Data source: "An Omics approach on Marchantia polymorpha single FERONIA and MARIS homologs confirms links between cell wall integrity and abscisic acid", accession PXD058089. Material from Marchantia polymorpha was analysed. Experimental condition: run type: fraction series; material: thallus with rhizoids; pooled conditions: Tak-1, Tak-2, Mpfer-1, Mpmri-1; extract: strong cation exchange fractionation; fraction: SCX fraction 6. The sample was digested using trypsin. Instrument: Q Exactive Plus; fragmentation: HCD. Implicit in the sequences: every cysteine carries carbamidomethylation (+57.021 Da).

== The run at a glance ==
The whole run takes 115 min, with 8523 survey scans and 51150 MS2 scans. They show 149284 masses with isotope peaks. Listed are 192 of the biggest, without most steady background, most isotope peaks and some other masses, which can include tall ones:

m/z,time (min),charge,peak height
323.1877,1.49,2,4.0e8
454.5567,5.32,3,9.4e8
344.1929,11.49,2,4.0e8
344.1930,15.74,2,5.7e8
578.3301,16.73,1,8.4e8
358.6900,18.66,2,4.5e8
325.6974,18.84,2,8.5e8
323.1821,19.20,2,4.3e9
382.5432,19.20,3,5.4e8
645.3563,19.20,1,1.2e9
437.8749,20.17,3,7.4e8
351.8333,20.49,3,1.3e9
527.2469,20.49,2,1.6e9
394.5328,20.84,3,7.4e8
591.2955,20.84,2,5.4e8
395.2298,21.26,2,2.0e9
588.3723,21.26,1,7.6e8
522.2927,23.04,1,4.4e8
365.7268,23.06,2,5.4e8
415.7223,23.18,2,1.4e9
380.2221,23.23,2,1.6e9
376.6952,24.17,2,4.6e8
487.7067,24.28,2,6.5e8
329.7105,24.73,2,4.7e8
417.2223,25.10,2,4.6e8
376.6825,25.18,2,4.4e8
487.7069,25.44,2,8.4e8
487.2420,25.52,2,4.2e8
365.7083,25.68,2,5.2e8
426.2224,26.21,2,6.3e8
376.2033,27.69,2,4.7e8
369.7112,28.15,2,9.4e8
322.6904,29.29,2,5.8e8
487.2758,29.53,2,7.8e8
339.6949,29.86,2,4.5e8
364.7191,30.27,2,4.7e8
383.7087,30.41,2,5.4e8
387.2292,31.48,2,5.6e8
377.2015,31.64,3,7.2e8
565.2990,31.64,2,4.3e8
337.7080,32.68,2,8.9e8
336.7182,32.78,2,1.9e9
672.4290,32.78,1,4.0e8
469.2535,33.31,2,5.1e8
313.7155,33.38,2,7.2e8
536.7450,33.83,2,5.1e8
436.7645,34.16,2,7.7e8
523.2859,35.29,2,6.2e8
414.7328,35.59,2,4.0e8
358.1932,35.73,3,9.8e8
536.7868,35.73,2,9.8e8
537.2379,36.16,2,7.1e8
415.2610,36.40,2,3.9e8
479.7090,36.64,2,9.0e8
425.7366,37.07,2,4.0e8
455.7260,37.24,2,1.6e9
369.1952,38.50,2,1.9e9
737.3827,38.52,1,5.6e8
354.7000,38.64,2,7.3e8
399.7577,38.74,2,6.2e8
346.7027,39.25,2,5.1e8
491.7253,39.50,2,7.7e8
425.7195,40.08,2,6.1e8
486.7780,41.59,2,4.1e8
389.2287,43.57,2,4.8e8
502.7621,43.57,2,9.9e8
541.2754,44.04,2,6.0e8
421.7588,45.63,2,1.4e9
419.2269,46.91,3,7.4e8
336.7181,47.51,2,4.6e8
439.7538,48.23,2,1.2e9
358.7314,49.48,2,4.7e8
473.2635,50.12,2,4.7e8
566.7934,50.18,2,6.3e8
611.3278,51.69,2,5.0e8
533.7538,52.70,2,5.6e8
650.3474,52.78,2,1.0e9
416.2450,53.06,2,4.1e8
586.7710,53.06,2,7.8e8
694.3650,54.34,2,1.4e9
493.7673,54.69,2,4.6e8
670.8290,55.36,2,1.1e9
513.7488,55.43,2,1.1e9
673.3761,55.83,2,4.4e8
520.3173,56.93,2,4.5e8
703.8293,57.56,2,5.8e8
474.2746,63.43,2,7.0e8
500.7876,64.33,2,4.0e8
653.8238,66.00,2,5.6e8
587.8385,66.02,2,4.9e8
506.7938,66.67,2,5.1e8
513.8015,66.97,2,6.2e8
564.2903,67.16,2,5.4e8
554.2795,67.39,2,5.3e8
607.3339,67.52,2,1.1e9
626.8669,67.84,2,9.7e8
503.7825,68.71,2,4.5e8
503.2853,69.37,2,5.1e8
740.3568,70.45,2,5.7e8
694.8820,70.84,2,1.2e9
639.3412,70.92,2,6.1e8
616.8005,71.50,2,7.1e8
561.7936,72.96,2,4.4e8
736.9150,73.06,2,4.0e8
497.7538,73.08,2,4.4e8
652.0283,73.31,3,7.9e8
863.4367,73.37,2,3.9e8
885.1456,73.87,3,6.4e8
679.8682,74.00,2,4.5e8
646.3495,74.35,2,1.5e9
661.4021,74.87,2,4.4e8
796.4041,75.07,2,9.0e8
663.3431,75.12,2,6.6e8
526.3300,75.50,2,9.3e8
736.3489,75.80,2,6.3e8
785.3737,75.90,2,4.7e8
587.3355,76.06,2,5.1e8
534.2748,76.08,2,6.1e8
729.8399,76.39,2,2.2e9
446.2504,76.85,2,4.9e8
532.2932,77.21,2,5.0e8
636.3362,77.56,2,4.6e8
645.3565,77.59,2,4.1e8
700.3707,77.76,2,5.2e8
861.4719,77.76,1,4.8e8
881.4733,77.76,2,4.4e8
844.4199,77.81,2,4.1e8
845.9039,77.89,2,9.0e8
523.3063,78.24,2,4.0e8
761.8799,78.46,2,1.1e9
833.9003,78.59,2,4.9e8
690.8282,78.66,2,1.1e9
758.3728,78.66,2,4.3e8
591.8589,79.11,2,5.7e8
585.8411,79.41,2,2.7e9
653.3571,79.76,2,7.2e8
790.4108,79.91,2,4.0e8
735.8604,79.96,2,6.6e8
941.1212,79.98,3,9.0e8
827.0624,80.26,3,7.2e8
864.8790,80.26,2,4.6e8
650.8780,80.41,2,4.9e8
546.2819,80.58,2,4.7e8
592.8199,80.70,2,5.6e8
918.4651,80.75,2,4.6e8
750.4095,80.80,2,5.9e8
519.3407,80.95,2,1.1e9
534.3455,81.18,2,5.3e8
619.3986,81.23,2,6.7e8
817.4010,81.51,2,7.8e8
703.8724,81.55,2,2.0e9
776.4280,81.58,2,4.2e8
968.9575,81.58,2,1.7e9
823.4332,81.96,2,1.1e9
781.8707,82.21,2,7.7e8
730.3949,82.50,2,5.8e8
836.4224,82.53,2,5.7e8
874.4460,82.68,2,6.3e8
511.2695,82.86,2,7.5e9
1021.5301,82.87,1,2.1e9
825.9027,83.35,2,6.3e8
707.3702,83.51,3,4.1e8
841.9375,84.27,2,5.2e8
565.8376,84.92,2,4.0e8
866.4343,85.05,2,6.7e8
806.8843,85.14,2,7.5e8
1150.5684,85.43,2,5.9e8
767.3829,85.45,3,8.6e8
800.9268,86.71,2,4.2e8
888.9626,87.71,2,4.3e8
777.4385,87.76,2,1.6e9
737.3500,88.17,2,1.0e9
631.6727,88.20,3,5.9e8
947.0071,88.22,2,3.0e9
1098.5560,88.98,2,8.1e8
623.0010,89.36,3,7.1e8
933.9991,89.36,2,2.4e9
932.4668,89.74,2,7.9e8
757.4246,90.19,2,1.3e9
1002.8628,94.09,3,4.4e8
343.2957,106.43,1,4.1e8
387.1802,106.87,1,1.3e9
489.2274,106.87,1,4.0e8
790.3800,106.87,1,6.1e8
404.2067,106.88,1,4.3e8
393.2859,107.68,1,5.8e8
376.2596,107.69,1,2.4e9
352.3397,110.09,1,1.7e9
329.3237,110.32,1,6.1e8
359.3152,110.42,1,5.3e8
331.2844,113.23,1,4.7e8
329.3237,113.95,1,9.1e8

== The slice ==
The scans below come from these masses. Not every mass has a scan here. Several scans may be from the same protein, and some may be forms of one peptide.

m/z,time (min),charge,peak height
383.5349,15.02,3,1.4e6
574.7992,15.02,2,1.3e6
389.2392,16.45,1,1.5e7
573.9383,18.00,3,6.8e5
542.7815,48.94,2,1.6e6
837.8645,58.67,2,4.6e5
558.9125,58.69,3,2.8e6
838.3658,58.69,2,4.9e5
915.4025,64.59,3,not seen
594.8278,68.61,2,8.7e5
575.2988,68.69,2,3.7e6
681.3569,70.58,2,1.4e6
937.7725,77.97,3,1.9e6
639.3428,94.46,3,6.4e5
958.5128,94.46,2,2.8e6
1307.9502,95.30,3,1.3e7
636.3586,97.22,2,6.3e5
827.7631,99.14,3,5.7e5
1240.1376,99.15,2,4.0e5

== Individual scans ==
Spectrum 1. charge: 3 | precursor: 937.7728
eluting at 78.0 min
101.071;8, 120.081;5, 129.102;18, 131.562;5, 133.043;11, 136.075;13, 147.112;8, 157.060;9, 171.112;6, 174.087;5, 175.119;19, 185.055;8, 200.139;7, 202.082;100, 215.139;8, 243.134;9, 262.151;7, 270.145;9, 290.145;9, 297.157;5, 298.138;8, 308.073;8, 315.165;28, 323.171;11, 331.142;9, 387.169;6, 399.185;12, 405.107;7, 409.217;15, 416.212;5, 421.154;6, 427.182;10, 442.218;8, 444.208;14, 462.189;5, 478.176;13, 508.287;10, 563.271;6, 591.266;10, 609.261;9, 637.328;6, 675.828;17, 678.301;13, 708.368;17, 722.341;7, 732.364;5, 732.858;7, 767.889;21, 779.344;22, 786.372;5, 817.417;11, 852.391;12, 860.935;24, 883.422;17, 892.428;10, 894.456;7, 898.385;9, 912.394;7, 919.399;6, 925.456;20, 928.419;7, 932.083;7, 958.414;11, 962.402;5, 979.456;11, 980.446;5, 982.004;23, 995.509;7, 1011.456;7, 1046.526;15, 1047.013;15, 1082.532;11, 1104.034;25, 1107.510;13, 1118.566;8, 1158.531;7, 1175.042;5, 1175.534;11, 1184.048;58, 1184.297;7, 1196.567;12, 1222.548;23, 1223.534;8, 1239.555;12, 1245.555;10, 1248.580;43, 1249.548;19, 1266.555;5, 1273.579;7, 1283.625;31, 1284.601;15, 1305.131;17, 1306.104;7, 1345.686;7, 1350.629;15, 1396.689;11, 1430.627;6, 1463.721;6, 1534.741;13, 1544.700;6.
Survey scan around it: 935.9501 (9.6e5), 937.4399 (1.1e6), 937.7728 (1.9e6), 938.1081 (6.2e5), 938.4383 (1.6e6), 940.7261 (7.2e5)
Top candidate: SNLECDELESVAIKDQSLTSESAER isolated at M+1
Reliability: very strong
Source protein: FHA domain-containing protein (Mp_3g22890, A0AAF6B3R7)
Peaks accounted for: 175.119: y(1)+ | 591.266: y(5)+ | 678.301: y(6)+ | 779.344: y(7)+ | 892.428: y(8)+ | 979.456: y(9)+ | 1107.510: y(10)+ | 1222.548: y(11)+ | 1350.629: y(12)+ | 675.828: y(12)++ | 1463.721: y(13)+ | 732.364: y(13)++ | 1534.741: y(14)+ | 767.889: y(14)++ | 817.417: y(15)++ | 860.935: y(16)++ | 925.456: y(17)++ | 982.004: y(18)++ | 1046.526: y(19)++ | 1104.034: y(20)++ | 1184.048: y(21)++ | 1248.580: y(22)++ | 1305.131: y(23)++ | 202.082: b(2)+ | 315.165: b(3)+ | 444.208: b(4)+ | 852.391: b(15)++ | 1175.042: b(21)++ | 331.142: y(6)-NH3++ | 1175.534: y(21)-NH3++ | 1239.555: y(22)-H2O++ | 185.055: b(2)-NH3+ | 297.157: b(3)-H2O+ | 298.138: b(3)-NH3+ | 427.182: b(4)-NH3+ | 786.372: b(14)-NH3++ | 1245.555: b(23)-NH3++ | 174.087: a(2)+ | 416.212: a(4)+ | 171.112: int. VA | 215.139: int. LT | 243.134: int. LE | 405.107: int. ECD | 101.071: Q immonium | 133.043: C(cam) immonium

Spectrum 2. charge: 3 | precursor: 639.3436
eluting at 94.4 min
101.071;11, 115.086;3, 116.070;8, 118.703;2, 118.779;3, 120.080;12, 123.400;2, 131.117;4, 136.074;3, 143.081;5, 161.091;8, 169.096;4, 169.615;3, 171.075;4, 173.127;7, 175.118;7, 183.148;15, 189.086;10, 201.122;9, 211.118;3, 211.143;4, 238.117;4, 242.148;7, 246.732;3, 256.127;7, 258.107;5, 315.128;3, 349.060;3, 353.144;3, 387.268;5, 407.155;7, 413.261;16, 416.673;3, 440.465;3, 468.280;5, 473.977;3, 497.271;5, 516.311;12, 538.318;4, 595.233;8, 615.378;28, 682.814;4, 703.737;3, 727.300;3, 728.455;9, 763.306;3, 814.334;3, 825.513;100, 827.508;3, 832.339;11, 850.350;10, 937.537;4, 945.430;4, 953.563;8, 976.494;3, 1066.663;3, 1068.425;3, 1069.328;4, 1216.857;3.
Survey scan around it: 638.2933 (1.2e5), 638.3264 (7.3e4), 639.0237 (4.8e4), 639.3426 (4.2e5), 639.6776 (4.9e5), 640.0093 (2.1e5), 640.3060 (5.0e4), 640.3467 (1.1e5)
Top candidate: STSGFDPASLQPIVEVLR
Reliability: very strong
Source protein: Protein kinase domain-containing protein (AXG93_1847s1390, A0A176VIR0)
Peaks accounted for: 175.118: y(1)+ | 387.268: y(3)+ | 516.311: y(4)+ | 615.378: y(5)+ | 728.455: y(6)+ | 825.513: y(7)+ | 413.261: y(7)++ | 953.563: y(8)+ | 1066.663: y(9)+ | 189.086: b(2)+ | 595.233: b(6)+ | 850.350: b(9)+ | 468.280: y(8)-H2O++ | 171.075: b(2)-H2O+ | 258.107: b(3)-H2O+ | 315.128: b(4)-H2O+ | 832.339: b(9)-H2O+ | 945.430: b(10)-H2O+ | 161.091: a(2)+ | 169.096: int. PA | 173.127: int. SL-CO | 183.148: int. PI-CO | 201.122: int. SL | 211.143: int. PI | 238.117: int. PAS-H2O | 242.148: int. LQ | 256.127: int. PAS | 407.155: int. SGFD | 497.271: int. PASLQ | 538.318: int. PIVEV | 101.071: Q immonium | 120.080: F immonium

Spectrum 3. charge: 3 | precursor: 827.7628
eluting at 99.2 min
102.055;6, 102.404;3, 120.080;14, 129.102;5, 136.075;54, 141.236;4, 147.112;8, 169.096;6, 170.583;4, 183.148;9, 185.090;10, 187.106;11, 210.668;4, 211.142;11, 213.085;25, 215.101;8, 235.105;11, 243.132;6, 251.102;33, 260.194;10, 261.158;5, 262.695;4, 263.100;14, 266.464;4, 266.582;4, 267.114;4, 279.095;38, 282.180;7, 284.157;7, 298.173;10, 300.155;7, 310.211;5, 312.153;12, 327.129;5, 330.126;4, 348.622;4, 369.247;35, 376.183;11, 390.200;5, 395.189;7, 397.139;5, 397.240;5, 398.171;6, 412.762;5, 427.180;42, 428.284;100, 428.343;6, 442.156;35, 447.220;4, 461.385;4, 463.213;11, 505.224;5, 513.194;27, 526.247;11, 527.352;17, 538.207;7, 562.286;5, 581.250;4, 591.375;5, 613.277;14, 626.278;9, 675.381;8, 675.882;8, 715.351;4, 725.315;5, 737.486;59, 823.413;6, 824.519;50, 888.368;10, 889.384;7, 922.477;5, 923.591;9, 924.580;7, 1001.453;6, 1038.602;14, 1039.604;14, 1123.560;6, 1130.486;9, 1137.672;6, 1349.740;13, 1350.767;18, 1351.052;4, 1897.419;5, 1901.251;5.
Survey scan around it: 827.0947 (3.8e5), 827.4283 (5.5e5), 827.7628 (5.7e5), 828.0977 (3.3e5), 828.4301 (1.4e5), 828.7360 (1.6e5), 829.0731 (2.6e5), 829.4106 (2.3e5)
Top candidate: DYYALDFLEPDVDVSPIVPALK isolated at M+2
Reliability: very strong
Source protein: Protein kinase domain-containing protein (AXG93_1847s1390, A0A176VIR0)
Peaks accounted for: 147.112: y(1)+ | 260.194: y(2)+ | 428.284: y(4)+ | 527.352: y(5)+ | 737.486: y(7)+ | 369.247: y(7)++ | 824.519: y(8)+ | 412.762: y(8)++ | 923.591: y(9)+ | 1038.602: y(10)+ | 1137.672: y(11)+ | 1349.740: y(13)+ | 675.381: y(13)++ | 279.095: b(2)+ | 442.156: b(3)+ | 513.194: b(4)+ | 626.278: b(5)+ | 888.368: b(7)+ | 1001.453: b(8)+ | 1130.486: b(9)+ | 129.102: y(1)-H2O+ | 251.102: a(2)+ | 169.096: int. PA | 183.148: int. PI-CO | 185.090: int. SP | 187.106: int. VS | 211.142: int. PI | 213.085: int. PD | 215.101: int. DV | 235.105: int. YA | 243.132: int. LE | 261.158: int. FL | 263.100: int. DF | 282.180: int. PAL | 284.157: int. VSP | 298.173: int. SPI | 300.155: int. ALD | 310.211: int. PIV | 312.153: int. PDV | 327.129: int. YY | 330.126: int. DVD | 376.183: int. LDF | 390.200: int. FLE | 397.240: int. VSPI | 398.171: int. YYA | 427.180: int. PDVD | 447.220: int. ALDF | 463.213: int. YALD | 505.224: int. DFLE | 526.247: int. PDVDV | 613.277: int. PDVDVS | 102.055: E immonium | 120.080: F immonium | 136.075: Y immonium | 675.882: y(13)++ M+1 | 1039.604: y(10)+ M+1

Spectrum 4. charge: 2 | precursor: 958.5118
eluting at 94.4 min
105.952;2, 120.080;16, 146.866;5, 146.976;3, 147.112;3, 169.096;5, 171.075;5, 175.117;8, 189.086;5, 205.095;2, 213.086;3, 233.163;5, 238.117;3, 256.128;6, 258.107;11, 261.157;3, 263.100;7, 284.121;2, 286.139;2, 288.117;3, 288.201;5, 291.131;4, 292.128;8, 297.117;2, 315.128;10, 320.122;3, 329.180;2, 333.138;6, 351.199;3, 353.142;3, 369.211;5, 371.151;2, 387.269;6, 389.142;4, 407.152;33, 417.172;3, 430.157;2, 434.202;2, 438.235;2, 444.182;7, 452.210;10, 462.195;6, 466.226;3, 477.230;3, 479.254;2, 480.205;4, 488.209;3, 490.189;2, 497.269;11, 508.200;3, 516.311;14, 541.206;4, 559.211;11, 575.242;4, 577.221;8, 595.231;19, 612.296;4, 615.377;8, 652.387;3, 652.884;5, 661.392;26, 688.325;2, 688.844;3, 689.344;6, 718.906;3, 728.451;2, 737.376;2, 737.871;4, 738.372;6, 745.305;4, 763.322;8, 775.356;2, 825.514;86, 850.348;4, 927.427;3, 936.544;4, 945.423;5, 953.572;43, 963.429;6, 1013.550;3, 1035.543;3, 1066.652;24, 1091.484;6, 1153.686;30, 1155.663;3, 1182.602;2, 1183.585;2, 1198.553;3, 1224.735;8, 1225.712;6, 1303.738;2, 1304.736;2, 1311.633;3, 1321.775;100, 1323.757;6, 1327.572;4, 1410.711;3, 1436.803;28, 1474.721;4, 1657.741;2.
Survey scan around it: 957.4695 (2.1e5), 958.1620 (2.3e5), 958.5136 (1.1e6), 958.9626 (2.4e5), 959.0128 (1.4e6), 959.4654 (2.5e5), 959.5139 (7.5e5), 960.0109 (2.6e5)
Same neutral mass as scan 2, at another charge and at about the same time. The peaks in common include that scan's b(9)+, y(1)+, y(3)+, y(4)+, y(5)+, y(7)+, y(8)+ and y(9)+.
Top candidate: STSGFDPASLQPIVEVLR
Reliability: very strong
Source protein: Protein kinase domain-containing protein (AXG93_1847s1390, A0A176VIR0)
Peaks accounted for: 175.117: y(1)+ | 288.201: y(2)+ | 387.269: y(3)+ | 516.311: y(4)+ | 615.377: y(5)+ | 825.514: y(7)+ | 953.572: y(8)+ | 1066.652: y(9)+ | 1153.686: y(10)+ | 1224.735: y(11)+ | 1321.775: y(12)+ | 661.392: y(12)++ | 1436.803: y(13)+ | 718.906: y(13)++ | 189.086: b(2)+ | 333.138: b(4)+ | 480.205: b(5)+ | 595.231: b(6)+ | 763.322: b(8)+ | 850.348: b(9)+ | 963.429: b(10)+ | 1091.484: b(11)+ | 936.544: y(8)-NH3+ | 1304.736: y(12)-NH3+ | 652.387: y(12)-H2O++ | 652.884: y(12)-NH3++ | 171.075: b(2)-H2O+ | 258.107: b(3)-H2O+ | 315.128: b(4)-H2O+ | 462.195: b(5)-H2O+ | 577.221: b(6)-H2O+ | 745.305: b(8)-H2O+ | 945.423: b(10)-H2O+ | 452.210: a(5)+ | 169.096: int. PA | 205.095: int. GF | 213.086: int. DP | 238.117: int. PAS-H2O | 256.128: int. PAS | 263.100: int. FD | 284.121: int. DPA | 292.128: int. SGF | 320.122: int. GFD | 329.180: int. SLQ | 369.211: int. PASL | 371.151: int. DPAS | 407.152: int. SGFD | 417.172: int. GFDP | 497.269: int. PASLQ | 120.080: F immonium

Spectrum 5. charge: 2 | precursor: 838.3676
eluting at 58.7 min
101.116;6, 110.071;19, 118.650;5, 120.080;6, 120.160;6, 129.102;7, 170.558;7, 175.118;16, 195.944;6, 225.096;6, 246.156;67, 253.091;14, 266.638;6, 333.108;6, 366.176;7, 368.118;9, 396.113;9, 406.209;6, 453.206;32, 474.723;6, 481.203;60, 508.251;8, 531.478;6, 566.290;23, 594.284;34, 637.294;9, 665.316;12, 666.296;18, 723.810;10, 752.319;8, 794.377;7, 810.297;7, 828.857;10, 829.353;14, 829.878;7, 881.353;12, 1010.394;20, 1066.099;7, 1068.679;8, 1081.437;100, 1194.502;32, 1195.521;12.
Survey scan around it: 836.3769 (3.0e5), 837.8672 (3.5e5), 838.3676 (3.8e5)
Top candidate: IDDHIAEEDEFDAR isolated at M+1
Reliability: very strong
Source protein: BZIP domain-containing protein (Mp_1g12700, A0AAF6APG6)
Peaks accounted for: 175.118: y(1)+ | 246.156: y(2)+ | 508.251: y(4)+ | 637.294: y(5)+ | 752.319: y(6)+ | 881.353: y(7)+ | 1010.394: y(8)+ | 1081.437: y(9)+ | 666.296: y(11)++ | 723.810: y(12)++ | 481.203: b(4)+ | 594.284: b(5)+ | 665.316: b(6)+ | 794.377: b(7)+ | 453.206: b(8)-H2O++ | 566.290: a(5)+ | 828.857: prec-H2O++ | 829.353: prec-NH3++ | 225.096: int. DH-CO | 253.091: int. DH | 366.176: int. DHI | 368.118: int. DDH | 110.071: H immonium | 120.080: F immonium

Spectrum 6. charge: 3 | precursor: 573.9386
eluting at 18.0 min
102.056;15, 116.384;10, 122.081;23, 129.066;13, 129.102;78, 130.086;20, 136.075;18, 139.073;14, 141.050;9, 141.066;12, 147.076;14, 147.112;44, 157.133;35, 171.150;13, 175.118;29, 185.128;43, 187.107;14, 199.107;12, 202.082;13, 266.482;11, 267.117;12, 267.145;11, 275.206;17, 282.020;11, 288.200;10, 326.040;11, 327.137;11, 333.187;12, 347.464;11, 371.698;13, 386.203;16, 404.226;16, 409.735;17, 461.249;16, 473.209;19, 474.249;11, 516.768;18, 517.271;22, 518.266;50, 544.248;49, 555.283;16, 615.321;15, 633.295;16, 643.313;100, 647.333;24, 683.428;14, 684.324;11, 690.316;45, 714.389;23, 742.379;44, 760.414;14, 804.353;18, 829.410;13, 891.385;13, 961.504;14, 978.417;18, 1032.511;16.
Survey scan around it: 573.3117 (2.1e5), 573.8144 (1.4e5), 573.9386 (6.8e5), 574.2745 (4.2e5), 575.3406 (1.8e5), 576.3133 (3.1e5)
Top candidate: SRNDAVVSSNGN[Deamidated]GGAASR
Reliability: very strong
Source protein: Protein kinase domain-containing protein (AXG93_1847s1390, A0A176VIR0)
Peaks accounted for: 175.118: y(1)+ | 333.187: y(3)+ | 404.226: y(4)+ | 461.249: y(5)+ | 518.266: y(6)+ | 633.295: y(7)+ | 690.316: y(8)+ | 804.353: y(9)+ | 891.385: y(10)+ | 978.417: y(11)+ | 473.209: b(4)+ | 544.248: b(5)+ | 643.313: b(6)+ | 742.379: b(7)+ | 371.698: b(7)++ | 829.410: b(8)+ | 615.321: a(6)+ | 714.389: a(7)+

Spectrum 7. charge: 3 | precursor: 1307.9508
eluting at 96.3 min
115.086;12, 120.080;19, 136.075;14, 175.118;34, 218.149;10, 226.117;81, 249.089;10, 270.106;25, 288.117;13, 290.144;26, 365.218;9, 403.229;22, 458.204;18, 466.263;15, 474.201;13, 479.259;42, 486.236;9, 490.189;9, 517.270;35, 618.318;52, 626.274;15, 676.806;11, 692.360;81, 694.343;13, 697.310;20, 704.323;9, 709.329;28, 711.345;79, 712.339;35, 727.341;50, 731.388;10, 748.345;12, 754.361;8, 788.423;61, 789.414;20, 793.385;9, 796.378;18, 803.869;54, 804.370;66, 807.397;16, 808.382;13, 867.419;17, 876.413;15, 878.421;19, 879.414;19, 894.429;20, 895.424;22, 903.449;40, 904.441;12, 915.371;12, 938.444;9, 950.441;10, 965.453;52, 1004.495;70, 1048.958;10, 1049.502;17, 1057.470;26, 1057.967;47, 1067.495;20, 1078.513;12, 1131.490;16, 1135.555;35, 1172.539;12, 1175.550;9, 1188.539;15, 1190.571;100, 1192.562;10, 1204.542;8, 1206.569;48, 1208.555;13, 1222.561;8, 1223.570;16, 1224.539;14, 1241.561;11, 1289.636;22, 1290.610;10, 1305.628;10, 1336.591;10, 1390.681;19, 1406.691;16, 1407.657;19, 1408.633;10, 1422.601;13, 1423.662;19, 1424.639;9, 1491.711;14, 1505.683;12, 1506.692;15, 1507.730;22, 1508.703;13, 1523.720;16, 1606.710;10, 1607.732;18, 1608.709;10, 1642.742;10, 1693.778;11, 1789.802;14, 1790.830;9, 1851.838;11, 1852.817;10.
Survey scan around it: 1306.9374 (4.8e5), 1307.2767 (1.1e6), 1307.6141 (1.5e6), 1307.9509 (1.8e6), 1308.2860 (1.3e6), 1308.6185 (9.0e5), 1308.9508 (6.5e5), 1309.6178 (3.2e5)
Top candidate: no peptide assigned

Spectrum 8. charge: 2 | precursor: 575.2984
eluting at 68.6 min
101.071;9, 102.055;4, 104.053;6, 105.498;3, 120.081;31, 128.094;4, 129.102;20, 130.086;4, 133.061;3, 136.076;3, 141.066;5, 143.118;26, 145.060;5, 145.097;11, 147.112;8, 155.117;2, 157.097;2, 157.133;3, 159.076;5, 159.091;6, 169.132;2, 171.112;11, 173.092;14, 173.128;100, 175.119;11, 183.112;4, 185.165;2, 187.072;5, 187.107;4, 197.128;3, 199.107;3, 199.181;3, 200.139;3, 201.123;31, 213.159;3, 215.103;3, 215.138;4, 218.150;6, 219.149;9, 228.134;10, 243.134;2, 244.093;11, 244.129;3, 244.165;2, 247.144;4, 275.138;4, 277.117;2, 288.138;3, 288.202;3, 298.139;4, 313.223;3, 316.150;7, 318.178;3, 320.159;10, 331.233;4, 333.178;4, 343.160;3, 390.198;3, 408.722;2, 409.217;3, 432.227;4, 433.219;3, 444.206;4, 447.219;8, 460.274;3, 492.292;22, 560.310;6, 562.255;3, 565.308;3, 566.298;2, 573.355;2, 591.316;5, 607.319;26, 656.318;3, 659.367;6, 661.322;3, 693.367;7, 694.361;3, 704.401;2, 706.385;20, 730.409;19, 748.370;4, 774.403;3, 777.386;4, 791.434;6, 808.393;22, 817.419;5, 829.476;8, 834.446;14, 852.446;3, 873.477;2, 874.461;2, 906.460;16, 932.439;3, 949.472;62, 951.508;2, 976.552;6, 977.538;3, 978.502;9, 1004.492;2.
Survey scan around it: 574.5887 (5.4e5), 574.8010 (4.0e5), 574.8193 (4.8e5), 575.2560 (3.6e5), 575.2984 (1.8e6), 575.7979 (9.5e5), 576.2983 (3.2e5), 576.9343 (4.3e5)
Top candidate: TVDQVDGFLR
Reliability: very strong
Source protein: SUZ domain-containing protein (AXG93_1913s1850, A0A176WKB8)
Peaks accounted for: 175.119: y(1)+ | 288.202: y(2)+ | 492.292: y(4)+ | 607.319: y(5)+ | 706.385: y(6)+ | 834.446: y(7)+ | 949.472: y(8)+ | 201.123: b(2)+ | 316.150: b(3)+ | 444.206: b(4)+ | 817.419: y(7)-NH3+ | 408.722: y(7)-H2O++ | 409.217: y(7)-NH3++ | 932.439: y(8)-NH3+ | 183.112: b(2)-H2O+ | 298.139: b(3)-H2O+ | 173.128: a(2)+ | 566.298: prec-H2O++ | 187.107: int. VD-CO | 200.139: int. QV-CO | 215.103: int. VD | 228.134: int. QV | 244.093: int. DQ | 318.178: int. GFL | 343.160: int. VDQ | 101.071: Q immonium | 120.081: F immonium

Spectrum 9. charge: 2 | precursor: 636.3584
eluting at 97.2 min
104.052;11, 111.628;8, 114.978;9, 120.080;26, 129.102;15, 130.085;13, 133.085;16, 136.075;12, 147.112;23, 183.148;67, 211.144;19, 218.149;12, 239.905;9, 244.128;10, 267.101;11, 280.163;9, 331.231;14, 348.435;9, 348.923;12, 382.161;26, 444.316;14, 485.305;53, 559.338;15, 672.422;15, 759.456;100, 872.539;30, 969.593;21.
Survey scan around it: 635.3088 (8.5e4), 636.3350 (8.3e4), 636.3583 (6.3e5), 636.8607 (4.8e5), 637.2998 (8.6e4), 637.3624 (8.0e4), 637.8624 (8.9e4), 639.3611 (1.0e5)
Top candidate: no reliable match

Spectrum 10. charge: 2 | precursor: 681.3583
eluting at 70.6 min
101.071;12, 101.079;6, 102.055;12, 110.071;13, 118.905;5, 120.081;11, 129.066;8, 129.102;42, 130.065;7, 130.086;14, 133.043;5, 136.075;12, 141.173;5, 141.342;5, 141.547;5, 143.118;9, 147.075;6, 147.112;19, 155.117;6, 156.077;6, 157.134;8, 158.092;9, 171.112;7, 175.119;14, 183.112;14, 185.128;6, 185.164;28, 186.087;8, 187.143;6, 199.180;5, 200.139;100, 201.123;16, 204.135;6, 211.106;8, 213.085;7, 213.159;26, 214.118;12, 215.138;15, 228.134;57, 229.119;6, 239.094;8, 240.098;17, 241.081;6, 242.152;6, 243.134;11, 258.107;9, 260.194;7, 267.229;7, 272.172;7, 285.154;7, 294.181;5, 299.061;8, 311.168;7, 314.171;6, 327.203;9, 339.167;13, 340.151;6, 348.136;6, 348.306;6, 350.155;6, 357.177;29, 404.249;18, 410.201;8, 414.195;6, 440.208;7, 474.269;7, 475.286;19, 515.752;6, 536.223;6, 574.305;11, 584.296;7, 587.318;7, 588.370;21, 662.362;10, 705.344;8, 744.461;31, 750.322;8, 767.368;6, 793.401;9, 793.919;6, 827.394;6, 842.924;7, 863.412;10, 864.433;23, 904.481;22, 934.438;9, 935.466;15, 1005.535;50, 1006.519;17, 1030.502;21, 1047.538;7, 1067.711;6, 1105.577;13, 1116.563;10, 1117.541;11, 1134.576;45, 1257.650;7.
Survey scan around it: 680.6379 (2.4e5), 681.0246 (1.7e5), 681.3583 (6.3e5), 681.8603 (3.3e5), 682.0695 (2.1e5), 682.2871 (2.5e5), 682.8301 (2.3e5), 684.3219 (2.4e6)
Top candidate: NLETCGVLAGSLK
Reliability: very strong
Source protein: MPN domain-containing protein (Mp_1g14340, A0AAF6AQ26)
Peaks accounted for: 147.112: y(1)+ | 260.194: y(2)+ | 404.249: y(4)+ | 475.286: y(5)+ | 588.370: y(6)+ | 744.461: y(8)+ | 904.481: y(9)+ | 1005.535: y(10)+ | 1134.576: y(11)+ | 228.134: b(2)+ | 357.177: b(3)+ | 129.102: y(1)-H2O+ | 130.086: y(1)-NH3+ | 1116.563: y(11)-H2O+ | 1117.541: y(11)-NH3+ | 211.106: b(2)-NH3+ | 339.167: b(3)-H2O+ | 340.151: b(3)-NH3+ | 440.208: b(4)-H2O+ | 200.139: a(2)+ | 102.055: E immonium | 133.043: C(cam) immonium

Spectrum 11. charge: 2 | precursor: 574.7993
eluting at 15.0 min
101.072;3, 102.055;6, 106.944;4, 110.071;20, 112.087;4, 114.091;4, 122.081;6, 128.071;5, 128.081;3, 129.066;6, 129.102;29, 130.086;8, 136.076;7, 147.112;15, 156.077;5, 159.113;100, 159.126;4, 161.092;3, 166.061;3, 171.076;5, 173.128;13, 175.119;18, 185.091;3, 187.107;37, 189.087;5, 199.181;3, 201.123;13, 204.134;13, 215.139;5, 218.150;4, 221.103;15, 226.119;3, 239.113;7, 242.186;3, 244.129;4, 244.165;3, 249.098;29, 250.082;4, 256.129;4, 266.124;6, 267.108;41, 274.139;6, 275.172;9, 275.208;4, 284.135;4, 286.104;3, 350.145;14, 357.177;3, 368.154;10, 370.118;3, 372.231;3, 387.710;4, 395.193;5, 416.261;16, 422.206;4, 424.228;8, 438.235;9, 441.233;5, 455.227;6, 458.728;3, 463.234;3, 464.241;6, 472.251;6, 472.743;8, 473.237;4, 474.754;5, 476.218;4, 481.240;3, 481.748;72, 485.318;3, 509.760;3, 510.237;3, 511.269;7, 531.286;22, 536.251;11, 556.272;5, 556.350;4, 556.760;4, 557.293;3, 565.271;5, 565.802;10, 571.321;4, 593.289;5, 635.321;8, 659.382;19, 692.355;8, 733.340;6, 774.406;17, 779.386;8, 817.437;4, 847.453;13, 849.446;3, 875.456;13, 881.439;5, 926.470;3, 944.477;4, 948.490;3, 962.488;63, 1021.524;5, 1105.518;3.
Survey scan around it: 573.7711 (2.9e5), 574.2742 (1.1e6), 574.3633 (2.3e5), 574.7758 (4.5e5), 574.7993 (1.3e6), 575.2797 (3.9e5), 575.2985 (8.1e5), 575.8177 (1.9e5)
Top candidate: SVSTDKDLQR
Reliability: very strong
Source protein: MPN domain-containing protein (Mp_1g14340, A0AAF6AQ26)
Peaks accounted for: 175.119: y(1)+ | 416.261: y(3)+ | 531.286: y(4)+ | 659.382: y(5)+ | 774.406: y(6)+ | 387.710: y(6)++ | 875.456: y(7)+ | 438.235: y(7)++ | 962.488: y(8)+ | 481.748: y(8)++ | 187.107: b(2)+ | 274.139: b(3)+ | 733.340: b(7)+ | 944.477: y(8)-H2O+ | 472.743: y(8)-H2O++ | 473.237: y(8)-NH3++ | 256.129: b(3)-H2O+ | 357.177: b(4)-H2O+ | 159.113: a(2)+ | 161.092: int. ST-CO | 171.076: int. ST-H2O | 189.087: int. ST | 244.129: int. DK | 101.072: Q immonium | 112.087: R-NH3 immonium

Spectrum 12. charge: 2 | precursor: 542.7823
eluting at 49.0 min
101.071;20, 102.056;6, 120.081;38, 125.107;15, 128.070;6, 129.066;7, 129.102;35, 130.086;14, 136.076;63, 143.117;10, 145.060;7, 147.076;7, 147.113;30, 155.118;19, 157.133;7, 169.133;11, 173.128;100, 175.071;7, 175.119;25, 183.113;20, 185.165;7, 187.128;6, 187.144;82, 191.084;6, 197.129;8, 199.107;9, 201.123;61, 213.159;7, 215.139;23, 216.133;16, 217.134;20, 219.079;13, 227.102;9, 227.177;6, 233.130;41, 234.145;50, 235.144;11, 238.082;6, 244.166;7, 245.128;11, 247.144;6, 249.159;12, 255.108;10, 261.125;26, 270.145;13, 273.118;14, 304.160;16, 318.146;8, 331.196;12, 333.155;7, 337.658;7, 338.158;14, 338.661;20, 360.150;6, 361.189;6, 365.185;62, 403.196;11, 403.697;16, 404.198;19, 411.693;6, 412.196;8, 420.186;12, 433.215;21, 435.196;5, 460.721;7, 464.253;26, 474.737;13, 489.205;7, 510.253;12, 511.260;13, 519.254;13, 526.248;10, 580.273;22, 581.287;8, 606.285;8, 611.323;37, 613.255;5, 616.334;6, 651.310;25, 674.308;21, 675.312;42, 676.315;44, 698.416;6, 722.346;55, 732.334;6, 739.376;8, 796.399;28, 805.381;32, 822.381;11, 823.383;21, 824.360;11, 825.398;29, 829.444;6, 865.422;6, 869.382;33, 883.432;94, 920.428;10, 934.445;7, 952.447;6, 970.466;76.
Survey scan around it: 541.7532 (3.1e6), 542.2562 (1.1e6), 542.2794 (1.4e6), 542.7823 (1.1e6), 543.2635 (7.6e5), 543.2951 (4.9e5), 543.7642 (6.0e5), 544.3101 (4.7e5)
Top candidate: unidentified

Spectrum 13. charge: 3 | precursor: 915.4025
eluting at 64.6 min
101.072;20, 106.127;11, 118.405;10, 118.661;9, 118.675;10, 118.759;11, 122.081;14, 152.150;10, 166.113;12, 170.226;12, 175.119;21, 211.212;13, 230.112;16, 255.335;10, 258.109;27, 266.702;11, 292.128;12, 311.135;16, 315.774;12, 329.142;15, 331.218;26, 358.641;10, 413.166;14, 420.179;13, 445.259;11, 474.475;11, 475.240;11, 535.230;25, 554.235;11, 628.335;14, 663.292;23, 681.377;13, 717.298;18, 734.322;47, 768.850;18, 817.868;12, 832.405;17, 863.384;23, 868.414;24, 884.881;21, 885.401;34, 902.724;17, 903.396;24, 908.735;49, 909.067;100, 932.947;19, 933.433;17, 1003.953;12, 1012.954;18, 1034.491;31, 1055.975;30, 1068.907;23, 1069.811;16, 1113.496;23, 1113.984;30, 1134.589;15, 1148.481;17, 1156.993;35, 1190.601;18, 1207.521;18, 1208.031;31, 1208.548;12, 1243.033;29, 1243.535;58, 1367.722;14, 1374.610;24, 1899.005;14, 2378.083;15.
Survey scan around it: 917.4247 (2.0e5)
Top candidate: QEATSDSCQTVNEEEIFEAQDRR isolated at M+2
Reliability: strong
Source protein: MPN domain-containing protein (Mp_1g14340, A0AAF6AQ26)
Peaks accounted for: 175.119: y(1)+ | 331.218: y(2)+ | 166.113: y(2)++ | 868.414: y(14)++ | 1055.975: y(17)++ | 1113.496: y(18)++ | 1156.993: y(19)++ | 1207.521: y(20)++ | 1243.033: y(21)++ | 258.109: b(2)+ | 329.142: b(3)+ | 1003.953: y(16)-NH3++ | 1148.481: y(19)-NH3++ | 311.135: b(3)-H2O+ | 413.166: b(4)-NH3+ | 101.072: a(1)+ | 230.112: a(2)+ | 908.735: prec-H2O+++ | 909.067: prec-NH3+++ | 1208.031: y(20)++ M+1 | 1243.535: y(21)++ M+1

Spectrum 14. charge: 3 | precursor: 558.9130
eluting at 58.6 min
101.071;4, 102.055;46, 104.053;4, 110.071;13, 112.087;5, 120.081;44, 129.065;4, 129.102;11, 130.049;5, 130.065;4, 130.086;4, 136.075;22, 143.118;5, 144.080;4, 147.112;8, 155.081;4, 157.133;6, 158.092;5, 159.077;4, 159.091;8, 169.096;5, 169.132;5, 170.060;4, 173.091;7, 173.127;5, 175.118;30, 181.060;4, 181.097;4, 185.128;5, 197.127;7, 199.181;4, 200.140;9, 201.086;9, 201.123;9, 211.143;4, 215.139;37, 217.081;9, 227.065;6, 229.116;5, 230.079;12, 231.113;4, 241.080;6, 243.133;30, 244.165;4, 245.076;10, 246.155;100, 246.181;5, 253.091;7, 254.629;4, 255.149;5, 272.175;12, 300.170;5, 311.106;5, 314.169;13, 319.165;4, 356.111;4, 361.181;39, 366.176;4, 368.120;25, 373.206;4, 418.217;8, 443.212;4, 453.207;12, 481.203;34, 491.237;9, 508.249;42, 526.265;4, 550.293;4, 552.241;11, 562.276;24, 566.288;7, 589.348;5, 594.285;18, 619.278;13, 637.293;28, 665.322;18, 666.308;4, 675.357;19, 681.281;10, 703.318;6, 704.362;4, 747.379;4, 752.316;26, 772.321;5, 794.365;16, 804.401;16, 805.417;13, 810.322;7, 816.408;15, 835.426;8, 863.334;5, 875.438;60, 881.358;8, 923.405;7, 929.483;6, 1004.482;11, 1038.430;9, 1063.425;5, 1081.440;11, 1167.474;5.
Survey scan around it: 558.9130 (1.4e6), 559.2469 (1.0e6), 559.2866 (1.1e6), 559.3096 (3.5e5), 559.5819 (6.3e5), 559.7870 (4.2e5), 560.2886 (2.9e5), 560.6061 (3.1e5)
Top candidate: IDDHIAEEDEFDAR
Reliability: very strong
Source protein: BZIP domain-containing protein (Mp_1g12700, A0AAF6APG6)
Peaks accounted for: 175.118: y(1)+ | 246.155: y(2)+ | 361.181: y(3)+ | 181.097: y(3)++ | 508.249: y(4)+ | 254.629: y(4)++ | 637.293: y(5)+ | 752.316: y(6)+ | 881.358: y(7)+ | 1081.440: y(9)+ | 229.116: b(2)+ | 481.203: b(4)+ | 594.285: b(5)+ | 665.322: b(6)+ | 794.365: b(7)+ | 923.405: b(8)+ | 1038.430: b(9)+ | 1167.474: b(10)+ | 158.092: y(1)-NH3+ | 619.278: y(5)-H2O+ | 1063.425: y(9)-H2O+ | 772.321: y(13)-H2O++ | 453.207: b(8)-H2O++ | 201.123: a(2)+ | 566.288: a(5)+ | 157.133: int. IA-CO | 173.091: int. AE-CO | 185.128: int. IA | 201.086: int. AE | 217.081: int. ED-CO | 227.065: int. ED-H2O | 245.076: int. ED | 253.091: int. DH | 314.169: int. IAE | 366.176: int. DHI | 368.120: int. DDH | 443.212: int. IAEE | 102.055: E immonium | 110.071: H immonium | 112.087: R-NH3 immonium | 120.081: F immonium

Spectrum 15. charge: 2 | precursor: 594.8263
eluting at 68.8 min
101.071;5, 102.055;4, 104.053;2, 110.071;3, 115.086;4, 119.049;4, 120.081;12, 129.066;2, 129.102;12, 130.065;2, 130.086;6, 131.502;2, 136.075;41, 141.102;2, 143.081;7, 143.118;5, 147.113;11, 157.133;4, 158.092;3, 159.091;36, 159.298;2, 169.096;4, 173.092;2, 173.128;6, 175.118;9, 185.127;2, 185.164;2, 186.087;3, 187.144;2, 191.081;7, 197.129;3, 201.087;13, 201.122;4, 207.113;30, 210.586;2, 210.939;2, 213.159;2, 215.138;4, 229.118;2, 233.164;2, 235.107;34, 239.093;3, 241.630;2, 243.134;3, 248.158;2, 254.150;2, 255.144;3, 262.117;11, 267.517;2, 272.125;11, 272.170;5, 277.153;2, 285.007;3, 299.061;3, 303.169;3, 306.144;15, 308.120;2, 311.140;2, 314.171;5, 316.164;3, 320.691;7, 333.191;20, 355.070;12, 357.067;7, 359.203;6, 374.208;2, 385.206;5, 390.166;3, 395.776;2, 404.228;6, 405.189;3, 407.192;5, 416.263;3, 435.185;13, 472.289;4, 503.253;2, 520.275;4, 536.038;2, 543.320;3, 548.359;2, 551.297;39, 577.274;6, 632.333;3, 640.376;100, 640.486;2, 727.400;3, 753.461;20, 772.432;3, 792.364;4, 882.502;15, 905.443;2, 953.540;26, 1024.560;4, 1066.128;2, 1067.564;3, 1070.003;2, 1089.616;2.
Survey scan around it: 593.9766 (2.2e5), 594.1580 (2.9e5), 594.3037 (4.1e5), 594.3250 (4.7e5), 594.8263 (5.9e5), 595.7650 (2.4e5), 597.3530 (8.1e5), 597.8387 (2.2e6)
Top candidate: YAAELPAISPR isolated at M+1
Reliability: very strong
Source protein: FHA domain-containing protein (Mp_3g22890, A0AAF6B3R7)
Peaks accounted for: 175.118: y(1)+ | 272.170: y(2)+ | 359.203: y(3)+ | 472.289: y(4)+ | 543.320: y(5)+ | 640.376: y(6)+ | 320.691: y(6)++ | 753.461: y(7)+ | 882.502: y(8)+ | 953.540: y(9)+ | 235.107: b(2)+ | 306.144: b(3)+ | 435.185: b(4)+ | 158.092: y(1)-NH3+ | 255.144: y(2)-NH3+ | 207.113: a(2)+ | 407.192: a(4)+ | 115.086: int. AA-CO | 141.102: int. PA-CO | 143.081: int. AA | 157.133: int. AI-CO | 169.096: int. PA | 173.092: int. AE-CO | 173.128: int. IS-CO | 185.127: int. AI | 201.087: int. AE | 201.122: int. IS | 215.138: int. EL-CO | 243.134: int. EL | 272.125: int. AAE | 314.171: int. AEL | 385.206: int. AAEL | 102.055: E immonium | 136.075: Y immonium

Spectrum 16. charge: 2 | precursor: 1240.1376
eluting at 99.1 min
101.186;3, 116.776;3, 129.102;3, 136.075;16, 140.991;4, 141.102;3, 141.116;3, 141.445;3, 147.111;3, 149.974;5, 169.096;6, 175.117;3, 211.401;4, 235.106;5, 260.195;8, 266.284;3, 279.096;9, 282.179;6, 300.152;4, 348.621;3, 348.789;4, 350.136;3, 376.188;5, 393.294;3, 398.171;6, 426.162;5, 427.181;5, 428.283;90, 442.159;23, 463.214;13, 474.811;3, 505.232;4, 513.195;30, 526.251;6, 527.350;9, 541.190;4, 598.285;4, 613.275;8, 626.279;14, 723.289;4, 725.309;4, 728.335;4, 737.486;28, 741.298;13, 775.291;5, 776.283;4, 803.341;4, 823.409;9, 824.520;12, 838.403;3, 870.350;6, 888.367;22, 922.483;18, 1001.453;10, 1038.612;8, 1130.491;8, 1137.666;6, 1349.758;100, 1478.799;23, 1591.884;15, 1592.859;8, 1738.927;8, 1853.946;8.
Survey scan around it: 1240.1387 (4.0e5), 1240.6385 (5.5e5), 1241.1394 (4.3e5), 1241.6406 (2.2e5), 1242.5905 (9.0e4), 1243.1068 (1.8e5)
Top candidate: DYYALDFLEPDVDVSPIVPALK
Reliability: very strong
Source protein: Protein kinase domain-containing protein (AXG93_1847s1390, A0A176VIR0)
Peaks accounted for: 147.111: y(1)+ | 260.195: y(2)+ | 428.283: y(4)+ | 527.350: y(5)+ | 737.486: y(7)+ | 824.520: y(8)+ | 1038.612: y(10)+ | 1137.666: y(11)+ | 1349.758: y(13)+ | 1478.799: y(14)+ | 1591.884: y(15)+ | 279.096: b(2)+ | 442.159: b(3)+ | 513.195: b(4)+ | 626.279: b(5)+ | 741.298: b(6)+ | 888.367: b(7)+ | 1001.453: b(8)+ | 1130.491: b(9)+ | 129.102: y(1)-H2O+ | 723.289: b(6)-H2O+ | 870.350: b(7)-H2O+ | 598.285: a(5)+ | 141.102: int. PA-CO | 169.096: int. PA | 235.106: int. YA | 282.179: int. PAL | 300.152: int. ALD | 427.181: int. PDVD | 463.214: int. YALD | 526.251: int. PDVDV | 613.275: int. PDVDVS | 136.075: Y immonium

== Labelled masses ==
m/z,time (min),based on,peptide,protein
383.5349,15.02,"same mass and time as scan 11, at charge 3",SVSTDKDLQR,MPN domain-containing protein (A0AAF6AQ26)
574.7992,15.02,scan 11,SVSTDKDLQR,MPN domain-containing protein (A0AAF6AQ26)
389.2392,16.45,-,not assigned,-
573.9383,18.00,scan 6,SRNDAVVSSNGN[Deamidated]GGAASR,Protein kinase domain-containing protein (A0A176VIR0)
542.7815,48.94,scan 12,not assigned,-
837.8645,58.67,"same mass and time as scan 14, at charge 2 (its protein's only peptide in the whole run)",IDDHIAEEDEFDAR,BZIP domain-containing protein (A0AAF6APG6) (rests on one peptide)
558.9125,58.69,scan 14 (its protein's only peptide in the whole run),IDDHIAEEDEFDAR,BZIP domain-containing protein (A0AAF6APG6) (rests on one peptide)
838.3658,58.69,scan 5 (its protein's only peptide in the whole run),IDDHIAEEDEFDAR isolated at M+1,BZIP domain-containing protein (A0AAF6APG6) (rests on one peptide)
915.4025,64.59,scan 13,QEATSDSCQTVNEEEIFEAQDRR isolated at M+2,MPN domain-containing protein (A0AAF6AQ26)
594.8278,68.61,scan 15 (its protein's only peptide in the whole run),YAAELPAISPR isolated at M+1,FHA domain-containing protein (A0AAF6B3R7) (rests on one peptide)
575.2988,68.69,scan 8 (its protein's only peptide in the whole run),TVDQVDGFLR,SUZ domain-containing protein (A0A176WKB8) (rests on one peptide)
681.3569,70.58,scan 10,NLETCGVLAGSLK,MPN domain-containing protein (A0AAF6AQ26)
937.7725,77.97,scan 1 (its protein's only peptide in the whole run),SNLECDELESVAIKDQSLTSESAER isolated at M+1,FHA domain-containing protein (A0AAF6B3R7) (rests on one peptide)
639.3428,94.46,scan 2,STSGFDPASLQPIVEVLR,Protein kinase domain-containing protein (A0A176VIR0)
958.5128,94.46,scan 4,STSGFDPASLQPIVEVLR,Protein kinase domain-containing protein (A0A176VIR0)
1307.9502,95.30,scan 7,not assigned,-
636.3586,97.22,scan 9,not assigned,-
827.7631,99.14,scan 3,DYYALDFLEPDVDVSPIVPALK isolated at M+2,Protein kinase domain-containing protein (A0A176VIR0)
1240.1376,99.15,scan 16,DYYALDFLEPDVDVSPIVPALK,Protein kinase domain-containing protein (A0A176VIR0)

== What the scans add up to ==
- Scans 1 and 15: 2 peptides of FHA domain-containing protein (Mp_3g22890, A0AAF6B3R7). These scans cover residues 487-497 and 910-934 of its 1319 residues.
- Scans 2, 3, 4, 6 and 16: 3 peptides of Protein kinase domain-containing protein (AXG93_1847s1390, A0A176VIR0). These scans cover residues 92-109, 490-511 and 713-730 of its 769 residues.
- Scans 10, 11 and 13: 3 peptides of MPN domain-containing protein (Mp_1g14340, A0AAF6AQ26). These scans cover residues 135-144, 347-359 and 373-395 of its 502 residues.